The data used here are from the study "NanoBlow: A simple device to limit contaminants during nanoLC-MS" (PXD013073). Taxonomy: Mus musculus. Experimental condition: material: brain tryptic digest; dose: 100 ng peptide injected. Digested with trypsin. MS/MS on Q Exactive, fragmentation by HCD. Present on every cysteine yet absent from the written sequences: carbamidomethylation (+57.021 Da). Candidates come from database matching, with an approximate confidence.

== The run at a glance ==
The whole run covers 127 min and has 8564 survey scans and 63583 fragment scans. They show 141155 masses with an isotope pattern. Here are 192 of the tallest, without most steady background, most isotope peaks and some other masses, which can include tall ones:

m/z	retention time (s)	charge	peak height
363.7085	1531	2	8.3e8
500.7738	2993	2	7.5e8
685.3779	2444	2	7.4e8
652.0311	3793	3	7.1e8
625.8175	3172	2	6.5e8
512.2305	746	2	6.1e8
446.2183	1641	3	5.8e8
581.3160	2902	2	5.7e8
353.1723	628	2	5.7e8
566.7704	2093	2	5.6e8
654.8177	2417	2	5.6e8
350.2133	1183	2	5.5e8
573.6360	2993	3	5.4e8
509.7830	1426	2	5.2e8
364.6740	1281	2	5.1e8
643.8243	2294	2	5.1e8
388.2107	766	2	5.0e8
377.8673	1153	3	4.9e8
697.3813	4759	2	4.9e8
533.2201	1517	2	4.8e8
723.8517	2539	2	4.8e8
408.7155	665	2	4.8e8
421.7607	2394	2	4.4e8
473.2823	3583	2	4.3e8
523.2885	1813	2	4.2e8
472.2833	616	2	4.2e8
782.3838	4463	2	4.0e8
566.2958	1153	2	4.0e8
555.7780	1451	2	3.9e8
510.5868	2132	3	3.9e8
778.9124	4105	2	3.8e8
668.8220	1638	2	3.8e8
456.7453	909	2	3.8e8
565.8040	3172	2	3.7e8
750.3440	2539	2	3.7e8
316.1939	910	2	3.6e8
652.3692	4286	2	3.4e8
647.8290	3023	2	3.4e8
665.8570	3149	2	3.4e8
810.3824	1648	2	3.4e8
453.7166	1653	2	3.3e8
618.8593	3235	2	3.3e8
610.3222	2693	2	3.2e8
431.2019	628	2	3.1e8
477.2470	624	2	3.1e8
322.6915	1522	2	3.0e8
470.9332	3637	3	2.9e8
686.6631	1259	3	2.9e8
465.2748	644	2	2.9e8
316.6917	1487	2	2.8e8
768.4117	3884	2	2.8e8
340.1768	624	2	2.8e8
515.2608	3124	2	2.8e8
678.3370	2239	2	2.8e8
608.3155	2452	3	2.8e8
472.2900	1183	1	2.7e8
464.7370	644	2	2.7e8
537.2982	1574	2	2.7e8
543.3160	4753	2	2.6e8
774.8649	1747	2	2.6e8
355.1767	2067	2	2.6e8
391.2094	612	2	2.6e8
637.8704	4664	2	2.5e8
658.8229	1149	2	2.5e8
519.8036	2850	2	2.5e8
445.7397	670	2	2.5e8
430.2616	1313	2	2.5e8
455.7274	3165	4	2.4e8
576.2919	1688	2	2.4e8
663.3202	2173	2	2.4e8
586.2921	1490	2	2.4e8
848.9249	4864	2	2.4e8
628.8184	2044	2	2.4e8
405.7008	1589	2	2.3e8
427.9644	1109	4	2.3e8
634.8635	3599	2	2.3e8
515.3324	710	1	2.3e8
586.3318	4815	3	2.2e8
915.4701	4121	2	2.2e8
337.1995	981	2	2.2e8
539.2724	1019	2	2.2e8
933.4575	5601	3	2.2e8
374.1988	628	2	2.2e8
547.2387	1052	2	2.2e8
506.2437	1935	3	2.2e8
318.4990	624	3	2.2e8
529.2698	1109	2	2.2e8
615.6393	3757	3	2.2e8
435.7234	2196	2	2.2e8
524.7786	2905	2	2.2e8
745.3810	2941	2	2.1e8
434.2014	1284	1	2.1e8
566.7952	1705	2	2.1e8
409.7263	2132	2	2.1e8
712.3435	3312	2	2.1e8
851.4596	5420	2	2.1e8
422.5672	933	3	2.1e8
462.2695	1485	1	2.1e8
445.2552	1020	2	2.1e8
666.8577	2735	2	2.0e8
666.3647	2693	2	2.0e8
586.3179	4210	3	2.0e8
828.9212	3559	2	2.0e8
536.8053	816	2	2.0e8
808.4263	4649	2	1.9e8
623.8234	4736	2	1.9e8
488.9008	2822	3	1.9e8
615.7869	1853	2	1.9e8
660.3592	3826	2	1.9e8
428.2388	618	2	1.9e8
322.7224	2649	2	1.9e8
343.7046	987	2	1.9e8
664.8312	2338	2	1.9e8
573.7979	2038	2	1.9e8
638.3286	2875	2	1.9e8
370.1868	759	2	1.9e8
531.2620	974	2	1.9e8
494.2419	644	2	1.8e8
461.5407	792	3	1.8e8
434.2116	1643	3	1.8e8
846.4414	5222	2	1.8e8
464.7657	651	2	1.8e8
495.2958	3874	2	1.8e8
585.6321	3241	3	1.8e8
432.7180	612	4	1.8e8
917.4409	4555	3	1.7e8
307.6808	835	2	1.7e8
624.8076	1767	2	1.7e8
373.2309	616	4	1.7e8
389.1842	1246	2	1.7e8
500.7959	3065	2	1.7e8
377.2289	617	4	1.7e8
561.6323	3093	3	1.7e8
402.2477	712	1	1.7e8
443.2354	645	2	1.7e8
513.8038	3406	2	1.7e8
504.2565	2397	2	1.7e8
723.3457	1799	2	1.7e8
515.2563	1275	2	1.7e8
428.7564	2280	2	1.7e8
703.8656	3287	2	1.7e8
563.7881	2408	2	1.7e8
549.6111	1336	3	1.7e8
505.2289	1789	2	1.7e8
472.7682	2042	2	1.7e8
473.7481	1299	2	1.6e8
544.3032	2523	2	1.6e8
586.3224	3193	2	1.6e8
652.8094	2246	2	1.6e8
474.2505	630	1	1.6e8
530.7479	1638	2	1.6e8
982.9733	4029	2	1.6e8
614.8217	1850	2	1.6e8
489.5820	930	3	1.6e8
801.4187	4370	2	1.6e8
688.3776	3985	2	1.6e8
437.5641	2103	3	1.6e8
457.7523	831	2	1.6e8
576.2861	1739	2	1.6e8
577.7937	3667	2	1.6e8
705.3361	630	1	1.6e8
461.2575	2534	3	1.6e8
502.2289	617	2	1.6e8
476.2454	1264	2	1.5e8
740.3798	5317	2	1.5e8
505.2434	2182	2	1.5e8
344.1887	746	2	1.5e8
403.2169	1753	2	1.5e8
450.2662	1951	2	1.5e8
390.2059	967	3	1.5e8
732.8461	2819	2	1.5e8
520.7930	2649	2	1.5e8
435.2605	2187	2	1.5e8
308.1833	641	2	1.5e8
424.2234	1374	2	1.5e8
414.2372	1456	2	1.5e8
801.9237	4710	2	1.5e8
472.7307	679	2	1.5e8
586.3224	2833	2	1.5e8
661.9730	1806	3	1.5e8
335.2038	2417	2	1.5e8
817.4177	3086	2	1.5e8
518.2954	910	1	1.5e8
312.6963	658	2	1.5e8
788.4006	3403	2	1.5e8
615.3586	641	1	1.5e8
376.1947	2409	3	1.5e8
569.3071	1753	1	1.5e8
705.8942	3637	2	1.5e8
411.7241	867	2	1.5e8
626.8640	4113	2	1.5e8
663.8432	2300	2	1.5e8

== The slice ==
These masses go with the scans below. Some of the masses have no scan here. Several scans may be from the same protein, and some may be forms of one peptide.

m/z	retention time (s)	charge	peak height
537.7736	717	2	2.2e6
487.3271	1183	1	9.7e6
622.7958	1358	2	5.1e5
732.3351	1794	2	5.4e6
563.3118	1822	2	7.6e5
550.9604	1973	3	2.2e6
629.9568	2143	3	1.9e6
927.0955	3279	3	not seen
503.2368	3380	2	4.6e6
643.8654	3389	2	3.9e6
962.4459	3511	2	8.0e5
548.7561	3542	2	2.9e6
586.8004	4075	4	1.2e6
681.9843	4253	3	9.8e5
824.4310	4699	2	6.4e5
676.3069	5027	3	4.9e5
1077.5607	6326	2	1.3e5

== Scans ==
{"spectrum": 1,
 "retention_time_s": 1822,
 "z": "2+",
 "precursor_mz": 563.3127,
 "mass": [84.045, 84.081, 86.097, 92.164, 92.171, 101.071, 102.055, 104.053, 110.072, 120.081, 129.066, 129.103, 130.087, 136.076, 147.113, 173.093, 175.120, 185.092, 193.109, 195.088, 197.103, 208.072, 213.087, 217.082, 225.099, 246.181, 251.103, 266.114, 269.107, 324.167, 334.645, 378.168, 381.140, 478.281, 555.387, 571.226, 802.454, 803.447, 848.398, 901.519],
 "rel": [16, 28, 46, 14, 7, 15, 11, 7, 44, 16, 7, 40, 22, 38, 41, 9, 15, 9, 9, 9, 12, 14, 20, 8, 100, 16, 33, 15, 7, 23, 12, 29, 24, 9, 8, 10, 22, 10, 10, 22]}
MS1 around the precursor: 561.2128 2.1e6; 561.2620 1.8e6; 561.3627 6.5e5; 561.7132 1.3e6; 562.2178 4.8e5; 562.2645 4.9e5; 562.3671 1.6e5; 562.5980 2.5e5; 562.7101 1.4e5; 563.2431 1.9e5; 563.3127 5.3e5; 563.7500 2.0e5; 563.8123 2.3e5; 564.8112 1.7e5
Likeliest peptide: SHVSCPLVVK - 99%
Source protein: Astrotactin-1 (Astn1, Q61137)
Fragment assignments:
225.099: b2
86.097: immonium L/I
110.072: immonium H
147.113: y1
129.103: y1-H2O
84.081: immonium K-NH3
324.167: b3
802.454: y7
130.087: y1-NH3
901.519: y8
246.181: y2
334.645: b6++
197.103: a2
571.226: b5
555.387: y5

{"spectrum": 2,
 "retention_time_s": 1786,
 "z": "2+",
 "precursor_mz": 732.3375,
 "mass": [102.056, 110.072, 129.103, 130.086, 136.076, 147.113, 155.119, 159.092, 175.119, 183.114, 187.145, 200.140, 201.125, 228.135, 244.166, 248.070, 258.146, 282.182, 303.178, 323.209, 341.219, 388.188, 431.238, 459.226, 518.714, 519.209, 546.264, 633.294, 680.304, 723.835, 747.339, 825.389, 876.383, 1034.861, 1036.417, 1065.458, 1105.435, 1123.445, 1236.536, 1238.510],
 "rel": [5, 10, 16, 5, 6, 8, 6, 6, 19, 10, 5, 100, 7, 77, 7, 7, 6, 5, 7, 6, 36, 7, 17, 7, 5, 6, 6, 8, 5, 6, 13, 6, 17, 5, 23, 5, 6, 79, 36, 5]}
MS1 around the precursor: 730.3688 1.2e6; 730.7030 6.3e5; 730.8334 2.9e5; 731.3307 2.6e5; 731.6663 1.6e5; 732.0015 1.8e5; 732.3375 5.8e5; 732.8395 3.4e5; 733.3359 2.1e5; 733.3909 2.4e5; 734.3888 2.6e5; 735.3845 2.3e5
Likeliest peptide: NLLSCENSDQGAR - 99%
Source protein: Glutamate decarboxylase 1 (Gad1, P48318)
Fragment assignments:
200.140: a2
1123.445: y10
228.135: b2
341.219: b3
1236.536: y11
1036.417: y9
175.119: y1
431.238: y4
876.383: y8
747.339: y7
183.114: internal LS-H2O
633.294: y6
303.178: y3
201.125: internal LS
248.070: internal SC
323.209: b3-H2O
1105.435: y10-H2O
546.264: y5
102.056: immonium E
518.714: y9++

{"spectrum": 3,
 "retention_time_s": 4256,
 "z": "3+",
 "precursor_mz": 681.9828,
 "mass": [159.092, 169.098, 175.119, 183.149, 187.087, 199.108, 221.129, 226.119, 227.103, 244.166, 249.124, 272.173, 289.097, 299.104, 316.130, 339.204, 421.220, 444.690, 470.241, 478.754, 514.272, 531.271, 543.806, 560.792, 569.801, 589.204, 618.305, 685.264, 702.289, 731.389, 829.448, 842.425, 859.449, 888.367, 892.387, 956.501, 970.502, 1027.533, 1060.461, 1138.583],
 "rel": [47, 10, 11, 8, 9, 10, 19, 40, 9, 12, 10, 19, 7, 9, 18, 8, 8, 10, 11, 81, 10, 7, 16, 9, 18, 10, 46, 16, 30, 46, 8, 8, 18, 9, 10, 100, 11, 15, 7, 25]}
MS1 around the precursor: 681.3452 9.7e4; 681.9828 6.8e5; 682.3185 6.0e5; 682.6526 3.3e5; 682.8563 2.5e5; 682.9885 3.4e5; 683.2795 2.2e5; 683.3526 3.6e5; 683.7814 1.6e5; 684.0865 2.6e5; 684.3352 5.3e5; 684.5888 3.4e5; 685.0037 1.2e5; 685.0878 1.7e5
Likeliest peptide: CQENGLWEAPQISCVPR - 99%
Source protein: Brevican core protein (Bcan, Q61361)
Fragment assignments:
956.501: y8
478.754: y8++
159.092: immonium W
618.305: y5
731.389: y6
226.119: internal PQ
702.289: b6
272.173: y2
859.449: y7
316.130: internal WE
685.264: b6-NH3
1027.533: y9
470.241: y8-NH3++
175.119: y1
589.204: b5
169.098: internal AP
514.272: y9++
888.367: b7
421.220: y7-H2O++
842.425: y7-NH3
339.204: internal PQI
531.271: y4
289.097: b2

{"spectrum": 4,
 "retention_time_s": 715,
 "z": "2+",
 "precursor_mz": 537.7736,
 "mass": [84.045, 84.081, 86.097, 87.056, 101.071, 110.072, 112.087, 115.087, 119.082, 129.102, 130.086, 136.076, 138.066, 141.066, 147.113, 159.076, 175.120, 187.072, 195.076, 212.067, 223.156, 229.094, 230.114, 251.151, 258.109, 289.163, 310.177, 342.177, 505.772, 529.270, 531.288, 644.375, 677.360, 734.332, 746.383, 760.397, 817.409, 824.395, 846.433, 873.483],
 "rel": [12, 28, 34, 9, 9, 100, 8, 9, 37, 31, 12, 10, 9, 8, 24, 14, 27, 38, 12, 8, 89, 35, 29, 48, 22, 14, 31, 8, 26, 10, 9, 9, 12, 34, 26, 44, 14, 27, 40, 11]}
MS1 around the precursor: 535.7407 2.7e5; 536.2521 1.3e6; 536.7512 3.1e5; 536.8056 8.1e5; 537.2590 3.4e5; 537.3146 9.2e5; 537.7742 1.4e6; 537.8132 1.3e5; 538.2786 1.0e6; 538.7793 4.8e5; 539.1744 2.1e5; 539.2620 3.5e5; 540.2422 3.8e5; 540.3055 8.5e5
Likeliest peptide: GEAASQVQER - 80% or HIM(+15.99)STTNVR - 5%
Different peptides fit this precursor.
Source protein: Dystonin (Dst, Q91ZU6), if the peptide is right
Fragment assignments for the first candidate:
187.072: b2
230.114: a3
175.120: y1
746.383: y6
258.109: b3
159.076: a2
817.409: y7
84.045: immonium E-H2O
531.288: y4
101.071: immonium Q
112.087: immonium R-NH3

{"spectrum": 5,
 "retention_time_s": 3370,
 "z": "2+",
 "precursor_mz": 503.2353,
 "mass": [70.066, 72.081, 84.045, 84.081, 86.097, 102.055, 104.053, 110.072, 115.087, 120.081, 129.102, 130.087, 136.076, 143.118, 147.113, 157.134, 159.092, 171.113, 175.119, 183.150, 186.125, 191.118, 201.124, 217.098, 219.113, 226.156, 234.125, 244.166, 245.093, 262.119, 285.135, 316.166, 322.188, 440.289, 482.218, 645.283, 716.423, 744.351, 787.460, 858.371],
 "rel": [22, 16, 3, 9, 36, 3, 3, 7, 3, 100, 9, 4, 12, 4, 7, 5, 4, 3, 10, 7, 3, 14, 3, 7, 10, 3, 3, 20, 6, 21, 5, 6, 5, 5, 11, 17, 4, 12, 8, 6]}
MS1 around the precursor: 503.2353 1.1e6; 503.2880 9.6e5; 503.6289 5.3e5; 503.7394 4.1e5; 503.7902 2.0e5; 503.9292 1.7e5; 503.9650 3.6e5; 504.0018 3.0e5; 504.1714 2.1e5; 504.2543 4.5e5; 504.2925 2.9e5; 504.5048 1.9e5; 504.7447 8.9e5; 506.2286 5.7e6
Likeliest peptide: FNVYCFR - 99%
Source protein: Brevican core protein (Bcan, Q61361)
Fragment assignments:
120.081: immonium F
262.119: b2
645.283: y4
72.081: immonium V
744.351: y5
136.076: immonium Y
482.218: y3
175.119: y1
245.093: b2-NH3
322.188: y2
234.125: a2

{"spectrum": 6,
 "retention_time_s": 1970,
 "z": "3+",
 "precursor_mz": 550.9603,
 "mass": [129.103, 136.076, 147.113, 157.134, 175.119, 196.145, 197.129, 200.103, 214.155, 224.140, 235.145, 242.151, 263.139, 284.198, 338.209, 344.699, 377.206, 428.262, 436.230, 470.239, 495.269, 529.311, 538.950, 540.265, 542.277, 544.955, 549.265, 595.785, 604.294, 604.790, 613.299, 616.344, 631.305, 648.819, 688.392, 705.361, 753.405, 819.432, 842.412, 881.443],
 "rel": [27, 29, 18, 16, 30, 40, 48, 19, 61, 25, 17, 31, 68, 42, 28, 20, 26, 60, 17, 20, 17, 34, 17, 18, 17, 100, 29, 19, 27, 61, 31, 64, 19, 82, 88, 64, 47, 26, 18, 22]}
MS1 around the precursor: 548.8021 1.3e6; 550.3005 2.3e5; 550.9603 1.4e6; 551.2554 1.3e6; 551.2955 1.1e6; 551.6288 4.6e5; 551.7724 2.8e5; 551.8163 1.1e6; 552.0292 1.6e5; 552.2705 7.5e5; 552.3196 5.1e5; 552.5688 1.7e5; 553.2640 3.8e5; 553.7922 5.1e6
Likeliest peptide: QLLAQESQHSTPVGR - 99%
Source protein: Gap junction gamma-3 protein (Gjc3, Q921C1)
Fragment assignments:
544.955: p-H2O+++
648.819: y12++
616.344: y6
705.361: y13++
604.790: y11-NH3++
214.155: a2
428.262: y4
197.129: internal PV
753.405: y7
529.311: y5
613.299: y11++
242.151: b2
175.119: y1
549.265: y10++
338.209: b3-NH3
604.294: y11-H2O++
377.206: y7++
224.140: b2-H2O
200.103: internal AQ
540.265: y10-H2O++

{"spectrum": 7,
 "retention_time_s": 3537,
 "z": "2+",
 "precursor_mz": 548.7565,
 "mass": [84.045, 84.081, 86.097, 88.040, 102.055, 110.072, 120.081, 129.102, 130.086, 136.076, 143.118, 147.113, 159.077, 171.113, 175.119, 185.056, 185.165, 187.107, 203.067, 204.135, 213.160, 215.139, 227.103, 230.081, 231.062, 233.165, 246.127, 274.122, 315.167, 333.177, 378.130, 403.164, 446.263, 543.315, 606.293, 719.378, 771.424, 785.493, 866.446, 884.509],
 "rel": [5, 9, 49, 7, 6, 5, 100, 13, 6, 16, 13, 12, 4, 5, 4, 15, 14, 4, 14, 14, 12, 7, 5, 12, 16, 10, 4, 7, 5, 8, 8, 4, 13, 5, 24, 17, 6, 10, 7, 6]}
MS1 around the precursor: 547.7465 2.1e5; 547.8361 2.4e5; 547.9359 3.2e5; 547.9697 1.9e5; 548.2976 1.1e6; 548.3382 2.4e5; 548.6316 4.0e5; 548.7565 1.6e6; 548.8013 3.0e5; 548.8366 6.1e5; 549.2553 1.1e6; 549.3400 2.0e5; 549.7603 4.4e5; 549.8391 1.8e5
Likeliest peptide: DDFLCLEGK - 99%
Source protein: Plasma membrane calcium-transporting ATPase 4 (Atp2b4, Q6Q477)
Fragment assignments:
120.081: immonium F
86.097: immonium L/I
606.293: y5
719.378: y6
231.062: b2
203.067: a2
204.135: y2
129.102: y1-H2O
446.263: y4
147.113: y1
84.081: immonium K-NH3
333.177: y3
378.130: b3
866.446: y7
274.122: internal LC
88.040: a1
130.086: y1-NH3
102.055: immonium E
315.167: y3-H2O
84.045: immonium E-H2O
246.127: internal LC-CO
403.164: internal CLE
187.107: y2-NH3

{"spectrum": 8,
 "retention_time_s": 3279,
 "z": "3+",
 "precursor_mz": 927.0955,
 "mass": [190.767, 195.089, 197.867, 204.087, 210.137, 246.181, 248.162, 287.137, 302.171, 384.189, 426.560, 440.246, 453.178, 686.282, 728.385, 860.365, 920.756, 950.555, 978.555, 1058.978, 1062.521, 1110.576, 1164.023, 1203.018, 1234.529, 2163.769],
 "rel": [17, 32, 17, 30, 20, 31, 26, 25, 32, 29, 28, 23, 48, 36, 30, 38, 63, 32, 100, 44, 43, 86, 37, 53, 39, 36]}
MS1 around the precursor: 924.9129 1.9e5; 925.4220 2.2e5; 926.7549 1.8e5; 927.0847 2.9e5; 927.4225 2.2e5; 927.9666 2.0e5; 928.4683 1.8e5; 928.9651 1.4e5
Likeliest peptide: HGEEPLPSEEEHCSVVEVTEEEVK picked at isotope +1 - 60%
Source protein: Calcium/calmodulin-dependent protein kinase kinase 1 (Camkk1, Q8VBY2), if the peptide is right
Fragment assignments:
920.756: p-H2O+++
453.178: b4
1234.529: b11
686.282: b12++
195.089: b2
246.181: y2

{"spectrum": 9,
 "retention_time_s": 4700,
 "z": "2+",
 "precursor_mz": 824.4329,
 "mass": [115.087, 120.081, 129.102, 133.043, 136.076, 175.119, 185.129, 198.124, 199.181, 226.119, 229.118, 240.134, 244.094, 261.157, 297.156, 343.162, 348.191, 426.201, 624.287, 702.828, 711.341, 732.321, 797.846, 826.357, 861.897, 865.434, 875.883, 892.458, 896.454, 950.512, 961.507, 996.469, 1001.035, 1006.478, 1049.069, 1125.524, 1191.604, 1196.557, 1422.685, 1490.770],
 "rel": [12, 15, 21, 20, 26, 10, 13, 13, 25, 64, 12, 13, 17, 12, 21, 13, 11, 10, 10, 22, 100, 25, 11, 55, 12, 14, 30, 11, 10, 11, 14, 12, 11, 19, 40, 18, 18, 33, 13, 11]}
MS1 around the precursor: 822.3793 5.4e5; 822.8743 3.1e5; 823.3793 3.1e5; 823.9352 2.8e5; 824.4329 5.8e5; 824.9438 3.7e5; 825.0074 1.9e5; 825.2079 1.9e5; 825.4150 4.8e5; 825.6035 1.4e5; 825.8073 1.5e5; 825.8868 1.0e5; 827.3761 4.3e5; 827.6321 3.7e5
Likeliest peptide: LLPQAEMFEQLSNK - 99%
Source protein: Microtubule-actin cross-linking factor 1, isoforms 1/2/3/4 (Macf1, Q9QXZ0)
Fragment assignments:
711.341: y12++
1196.557: y10
199.181: a2
702.828: y12-NH3++
297.156: internal PQA
129.102: y1-H2O
1125.524: y9
120.081: immonium F
865.434: y7
261.157: y2
996.469: y8
348.191: y3
426.201: internal PQAE

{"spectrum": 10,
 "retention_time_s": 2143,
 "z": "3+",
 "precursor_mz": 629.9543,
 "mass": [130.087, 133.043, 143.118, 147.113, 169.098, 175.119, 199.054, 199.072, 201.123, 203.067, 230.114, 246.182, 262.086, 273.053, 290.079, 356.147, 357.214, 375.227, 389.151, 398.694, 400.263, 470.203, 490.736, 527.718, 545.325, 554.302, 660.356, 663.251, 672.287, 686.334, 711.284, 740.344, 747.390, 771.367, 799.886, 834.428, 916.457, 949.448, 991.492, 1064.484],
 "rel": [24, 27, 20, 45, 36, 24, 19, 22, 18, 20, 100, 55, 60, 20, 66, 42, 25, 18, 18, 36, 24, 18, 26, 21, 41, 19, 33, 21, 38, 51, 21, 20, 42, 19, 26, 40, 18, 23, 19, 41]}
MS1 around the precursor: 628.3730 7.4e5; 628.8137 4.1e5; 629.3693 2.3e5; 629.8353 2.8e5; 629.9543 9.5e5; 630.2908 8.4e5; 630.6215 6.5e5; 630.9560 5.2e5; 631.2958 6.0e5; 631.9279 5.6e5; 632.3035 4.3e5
Likeliest peptide: CEVQHGIDDSSDAVEVK - 99%
Source protein: Brevican core protein (Bcan, Q61361)
Fragment assignments:
290.079: b2
262.086: a2
246.182: y2
686.334: y13++
147.113: y1
747.390: y7
356.147: b6++
1064.484: y10
545.325: y5
834.428: y8
660.356: y6
133.043: a1
799.886: y15++
357.214: y3-H2O
130.087: y1-NH3
949.448: y9
663.251: b12-H2O++
711.284: b6
527.718: b9++
203.067: internal DS
375.227: y3
389.151: b3
470.203: b8++

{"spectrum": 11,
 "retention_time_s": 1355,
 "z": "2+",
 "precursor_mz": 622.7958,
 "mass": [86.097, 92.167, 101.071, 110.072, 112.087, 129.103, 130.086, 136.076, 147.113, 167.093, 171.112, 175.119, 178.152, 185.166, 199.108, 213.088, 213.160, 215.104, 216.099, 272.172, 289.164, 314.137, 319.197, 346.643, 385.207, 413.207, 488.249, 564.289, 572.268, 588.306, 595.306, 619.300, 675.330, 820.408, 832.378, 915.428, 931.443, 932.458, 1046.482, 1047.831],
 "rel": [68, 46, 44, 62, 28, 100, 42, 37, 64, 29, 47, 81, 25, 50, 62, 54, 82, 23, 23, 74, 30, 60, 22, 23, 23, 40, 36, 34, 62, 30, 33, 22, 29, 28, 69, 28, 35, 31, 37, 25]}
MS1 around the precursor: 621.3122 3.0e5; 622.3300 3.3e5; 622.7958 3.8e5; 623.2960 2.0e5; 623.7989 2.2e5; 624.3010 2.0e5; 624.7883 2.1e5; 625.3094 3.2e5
Likeliest peptide: TPDVTQN(+0.98)SEPR - 85% or TPDVTQ(+0.98)NSEPR - 10%
The doubt is over which residue is modified.
Source protein: Homer protein homolog 1 (Homer1, Q9Z2Y3)
Fragment assignments for the first candidate:
175.119: y1
272.172: y2
832.378: y7
199.108: b2
572.268: y10++
314.137: b3
171.112: a2
101.071: immonium Q
413.207: b4
1046.482: y9
488.249: y4
931.443: y8
112.087: immonium R-NH3
385.207: a4

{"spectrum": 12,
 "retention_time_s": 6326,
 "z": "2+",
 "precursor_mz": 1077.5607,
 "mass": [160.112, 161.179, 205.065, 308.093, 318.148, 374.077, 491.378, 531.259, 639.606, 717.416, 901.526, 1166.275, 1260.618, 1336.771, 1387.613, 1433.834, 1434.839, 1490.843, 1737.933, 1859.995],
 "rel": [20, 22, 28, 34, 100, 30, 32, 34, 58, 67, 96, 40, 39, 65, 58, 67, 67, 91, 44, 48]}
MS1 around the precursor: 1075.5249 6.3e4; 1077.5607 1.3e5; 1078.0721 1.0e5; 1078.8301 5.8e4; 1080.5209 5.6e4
Likeliest peptide: M(+15.99)GLVSCGPPPQLPLAQIFGR - 90%
Source protein: Brevican core protein (Bcan, Q61361)
Fragment assignments:
318.148: b3
901.526: y8
1490.843: y14
1434.839: y13 M+1
717.416: y13++
1433.834: y13
1336.771: y12
1737.933: y16
205.065: b2

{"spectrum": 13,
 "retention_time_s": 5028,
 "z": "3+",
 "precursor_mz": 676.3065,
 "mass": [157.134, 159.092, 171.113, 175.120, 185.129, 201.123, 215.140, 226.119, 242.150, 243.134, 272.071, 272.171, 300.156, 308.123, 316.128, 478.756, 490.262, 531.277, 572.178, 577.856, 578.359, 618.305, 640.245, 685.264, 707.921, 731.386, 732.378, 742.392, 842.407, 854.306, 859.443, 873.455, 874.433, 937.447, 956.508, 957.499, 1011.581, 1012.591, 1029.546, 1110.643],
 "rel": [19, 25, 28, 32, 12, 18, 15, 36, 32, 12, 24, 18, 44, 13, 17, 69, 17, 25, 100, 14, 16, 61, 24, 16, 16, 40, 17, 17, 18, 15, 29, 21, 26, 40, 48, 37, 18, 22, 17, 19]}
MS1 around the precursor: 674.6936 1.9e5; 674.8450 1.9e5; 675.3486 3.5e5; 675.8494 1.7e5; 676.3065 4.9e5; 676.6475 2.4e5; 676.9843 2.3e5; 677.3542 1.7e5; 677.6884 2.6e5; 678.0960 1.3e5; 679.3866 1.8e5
Likeliest peptide: CQ(-17.03)ENGLWEAPQISCVPR - 45% or CQEN(-17.03)GLWEAPQISCVPR - 30%
The doubt is over which residue is modified.
Source protein: Brevican core protein (Bcan, Q61361), if the peptide is right
Fragment assignments for the first candidate:
572.178: b5
478.756: y8++
618.305: y5
956.508: y8
731.386: y6
226.119: internal PQ
242.150: internal QI
175.120: y1
859.443: y7
171.113: internal GL
159.092: immonium W
531.277: y4
272.071: b2
272.171: y2
201.123: internal IS
316.128: internal WE
685.264: b6
854.306: b7-NH3

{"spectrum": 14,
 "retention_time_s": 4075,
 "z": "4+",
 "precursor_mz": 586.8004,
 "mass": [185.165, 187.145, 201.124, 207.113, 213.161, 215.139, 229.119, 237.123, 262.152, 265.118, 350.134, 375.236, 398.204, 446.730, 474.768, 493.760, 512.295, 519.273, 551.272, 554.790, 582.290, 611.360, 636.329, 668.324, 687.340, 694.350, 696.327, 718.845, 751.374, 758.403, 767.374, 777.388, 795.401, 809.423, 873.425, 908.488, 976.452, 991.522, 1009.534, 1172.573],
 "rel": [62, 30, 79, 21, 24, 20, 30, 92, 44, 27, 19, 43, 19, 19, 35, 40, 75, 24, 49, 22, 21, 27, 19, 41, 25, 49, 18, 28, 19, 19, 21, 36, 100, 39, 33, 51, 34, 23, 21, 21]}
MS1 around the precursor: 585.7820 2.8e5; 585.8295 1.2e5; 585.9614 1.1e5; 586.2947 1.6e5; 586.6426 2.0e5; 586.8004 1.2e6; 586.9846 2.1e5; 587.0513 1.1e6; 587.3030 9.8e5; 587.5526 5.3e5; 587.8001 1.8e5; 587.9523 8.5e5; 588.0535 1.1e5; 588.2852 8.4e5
Likeliest peptide: VPRPEDTLTYADLDM(+15.99)VHLSR - 99%
Source protein: Tyrosine-protein phosphatase non-receptor type substrate 1 (Sirpa, P97797)
Fragment assignments:
795.401: b7
237.123: internal TY-CO
201.124: internal LS
512.295: y4
908.488: b8
694.350: b6
551.272: y9++
262.152: y2
375.236: y3
668.324: y11++
493.760: y8++
809.423: y7-CH4SO
777.388: b7-H2O
873.425: y7
229.119: internal DL
187.145: internal TL-CO
718.845: y12++
611.360: y5
265.118: internal TY
519.273: y9-CH4SO++
991.522: b9-H2O
582.290: p-H2O++++
1009.534: b9
215.139: internal TL
398.204: b7++
636.329: y11-CH4SO++
758.403: y6
350.134: internal YAD

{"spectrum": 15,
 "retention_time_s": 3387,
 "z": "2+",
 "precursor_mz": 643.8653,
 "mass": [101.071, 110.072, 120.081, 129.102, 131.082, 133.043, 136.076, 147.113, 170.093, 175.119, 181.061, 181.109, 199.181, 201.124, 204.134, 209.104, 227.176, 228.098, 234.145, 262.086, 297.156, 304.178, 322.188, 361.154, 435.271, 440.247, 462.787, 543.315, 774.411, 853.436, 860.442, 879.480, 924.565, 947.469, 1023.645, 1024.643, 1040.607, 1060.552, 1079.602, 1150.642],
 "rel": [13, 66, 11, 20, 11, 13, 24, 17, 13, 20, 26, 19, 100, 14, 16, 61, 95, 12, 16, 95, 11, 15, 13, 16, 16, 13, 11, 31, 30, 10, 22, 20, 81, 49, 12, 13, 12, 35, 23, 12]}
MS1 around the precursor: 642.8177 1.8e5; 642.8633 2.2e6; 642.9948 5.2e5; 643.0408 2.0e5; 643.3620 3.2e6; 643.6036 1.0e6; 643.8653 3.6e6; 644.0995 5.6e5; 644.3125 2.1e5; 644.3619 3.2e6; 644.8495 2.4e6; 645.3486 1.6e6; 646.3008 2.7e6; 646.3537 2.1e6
Likeliest peptide: LLLSSETPIEGK - 99%
Source protein: Adipocyte plasma membrane-associated protein (Apmap, Q9D7N9)
Fragment assignments:
199.181: a2
227.176: b2
947.469: y9
1060.552: y10
543.315: y5
860.442: y8
129.102: y1-H2O
147.113: y1
204.134: y2

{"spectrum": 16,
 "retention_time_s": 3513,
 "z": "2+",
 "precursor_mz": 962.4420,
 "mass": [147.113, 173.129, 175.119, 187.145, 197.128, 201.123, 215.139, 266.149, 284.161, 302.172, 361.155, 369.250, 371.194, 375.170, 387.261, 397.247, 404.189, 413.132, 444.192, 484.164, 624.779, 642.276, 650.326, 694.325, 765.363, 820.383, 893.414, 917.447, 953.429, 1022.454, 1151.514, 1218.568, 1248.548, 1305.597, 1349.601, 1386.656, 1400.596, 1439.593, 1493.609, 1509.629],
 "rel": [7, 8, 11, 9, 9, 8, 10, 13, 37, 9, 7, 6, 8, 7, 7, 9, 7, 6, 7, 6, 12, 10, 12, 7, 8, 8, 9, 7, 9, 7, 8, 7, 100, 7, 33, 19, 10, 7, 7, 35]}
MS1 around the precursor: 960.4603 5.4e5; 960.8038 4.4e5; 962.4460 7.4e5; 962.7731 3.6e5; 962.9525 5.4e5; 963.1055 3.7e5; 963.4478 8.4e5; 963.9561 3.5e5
Likeliest peptide: LTSICTPEEQDFVNDR - 99%
Source protein: Brevican core protein (Bcan, Q61361)
Fragment assignments:
1248.548: y10
284.161: b3-H2O
1509.629: y12
1349.601: y11
624.779: y10++
650.326: y5
175.119: y1
215.139: b2
397.247: b4-H2O
893.414: y7
302.172: b3
953.429: p-H2O++
187.145: a2
197.128: b2-H2O
201.123: internal SI
173.129: internal SI-CO
361.155: internal SIC
1022.454: y8
404.189: y3
375.170: internal ICT

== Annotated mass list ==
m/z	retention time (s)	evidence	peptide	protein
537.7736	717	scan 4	GEAASQVQER (uncertain)	Dst, if the peptide is right
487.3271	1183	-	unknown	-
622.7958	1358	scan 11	TPDVTQN(+0.98)SEPR (site uncertain)	Homer1
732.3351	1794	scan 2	NLLSCENSDQGAR	Gad1
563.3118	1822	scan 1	SHVSCPLVVK	Astn1
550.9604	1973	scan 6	QLLAQESQHSTPVGR	Gjc3
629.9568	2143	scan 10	CEVQHGIDDSSDAVEVK	Bcan
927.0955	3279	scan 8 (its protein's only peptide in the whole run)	HGEEPLPSEEEHCSVVEVTEEEVK picked at isotope +1 (uncertain)	Camkk1, if the peptide is right (rests on one peptide)
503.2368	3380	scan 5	FNVYCFR	Bcan
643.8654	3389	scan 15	LLLSSETPIEGK	Apmap
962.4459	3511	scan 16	LTSICTPEEQDFVNDR	Bcan
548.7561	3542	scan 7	DDFLCLEGK	Atp2b4
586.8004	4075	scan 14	VPRPEDTLTYADLDM(+15.99)VHLSR	Sirpa
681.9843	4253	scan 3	CQENGLWEAPQISCVPR	Bcan
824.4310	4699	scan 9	LLPQAEMFEQLSNK	Macf1
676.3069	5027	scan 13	CQ(-17.03)ENGLWEAPQISCVPR (only a guess)	Bcan, if the peptide is right
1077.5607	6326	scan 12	M(+15.99)GLVSCGPPPQLPLAQIFGR	Bcan

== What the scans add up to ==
- Scans 3, 5, 10, 12 and 16: 5 peptides of Brevican core protein (Bcan, Q61361). These scans cover residues 136-152, 347-353, 699-714, 786-805 and 834-850 of its 883 residues. Scan 13 may belong here too.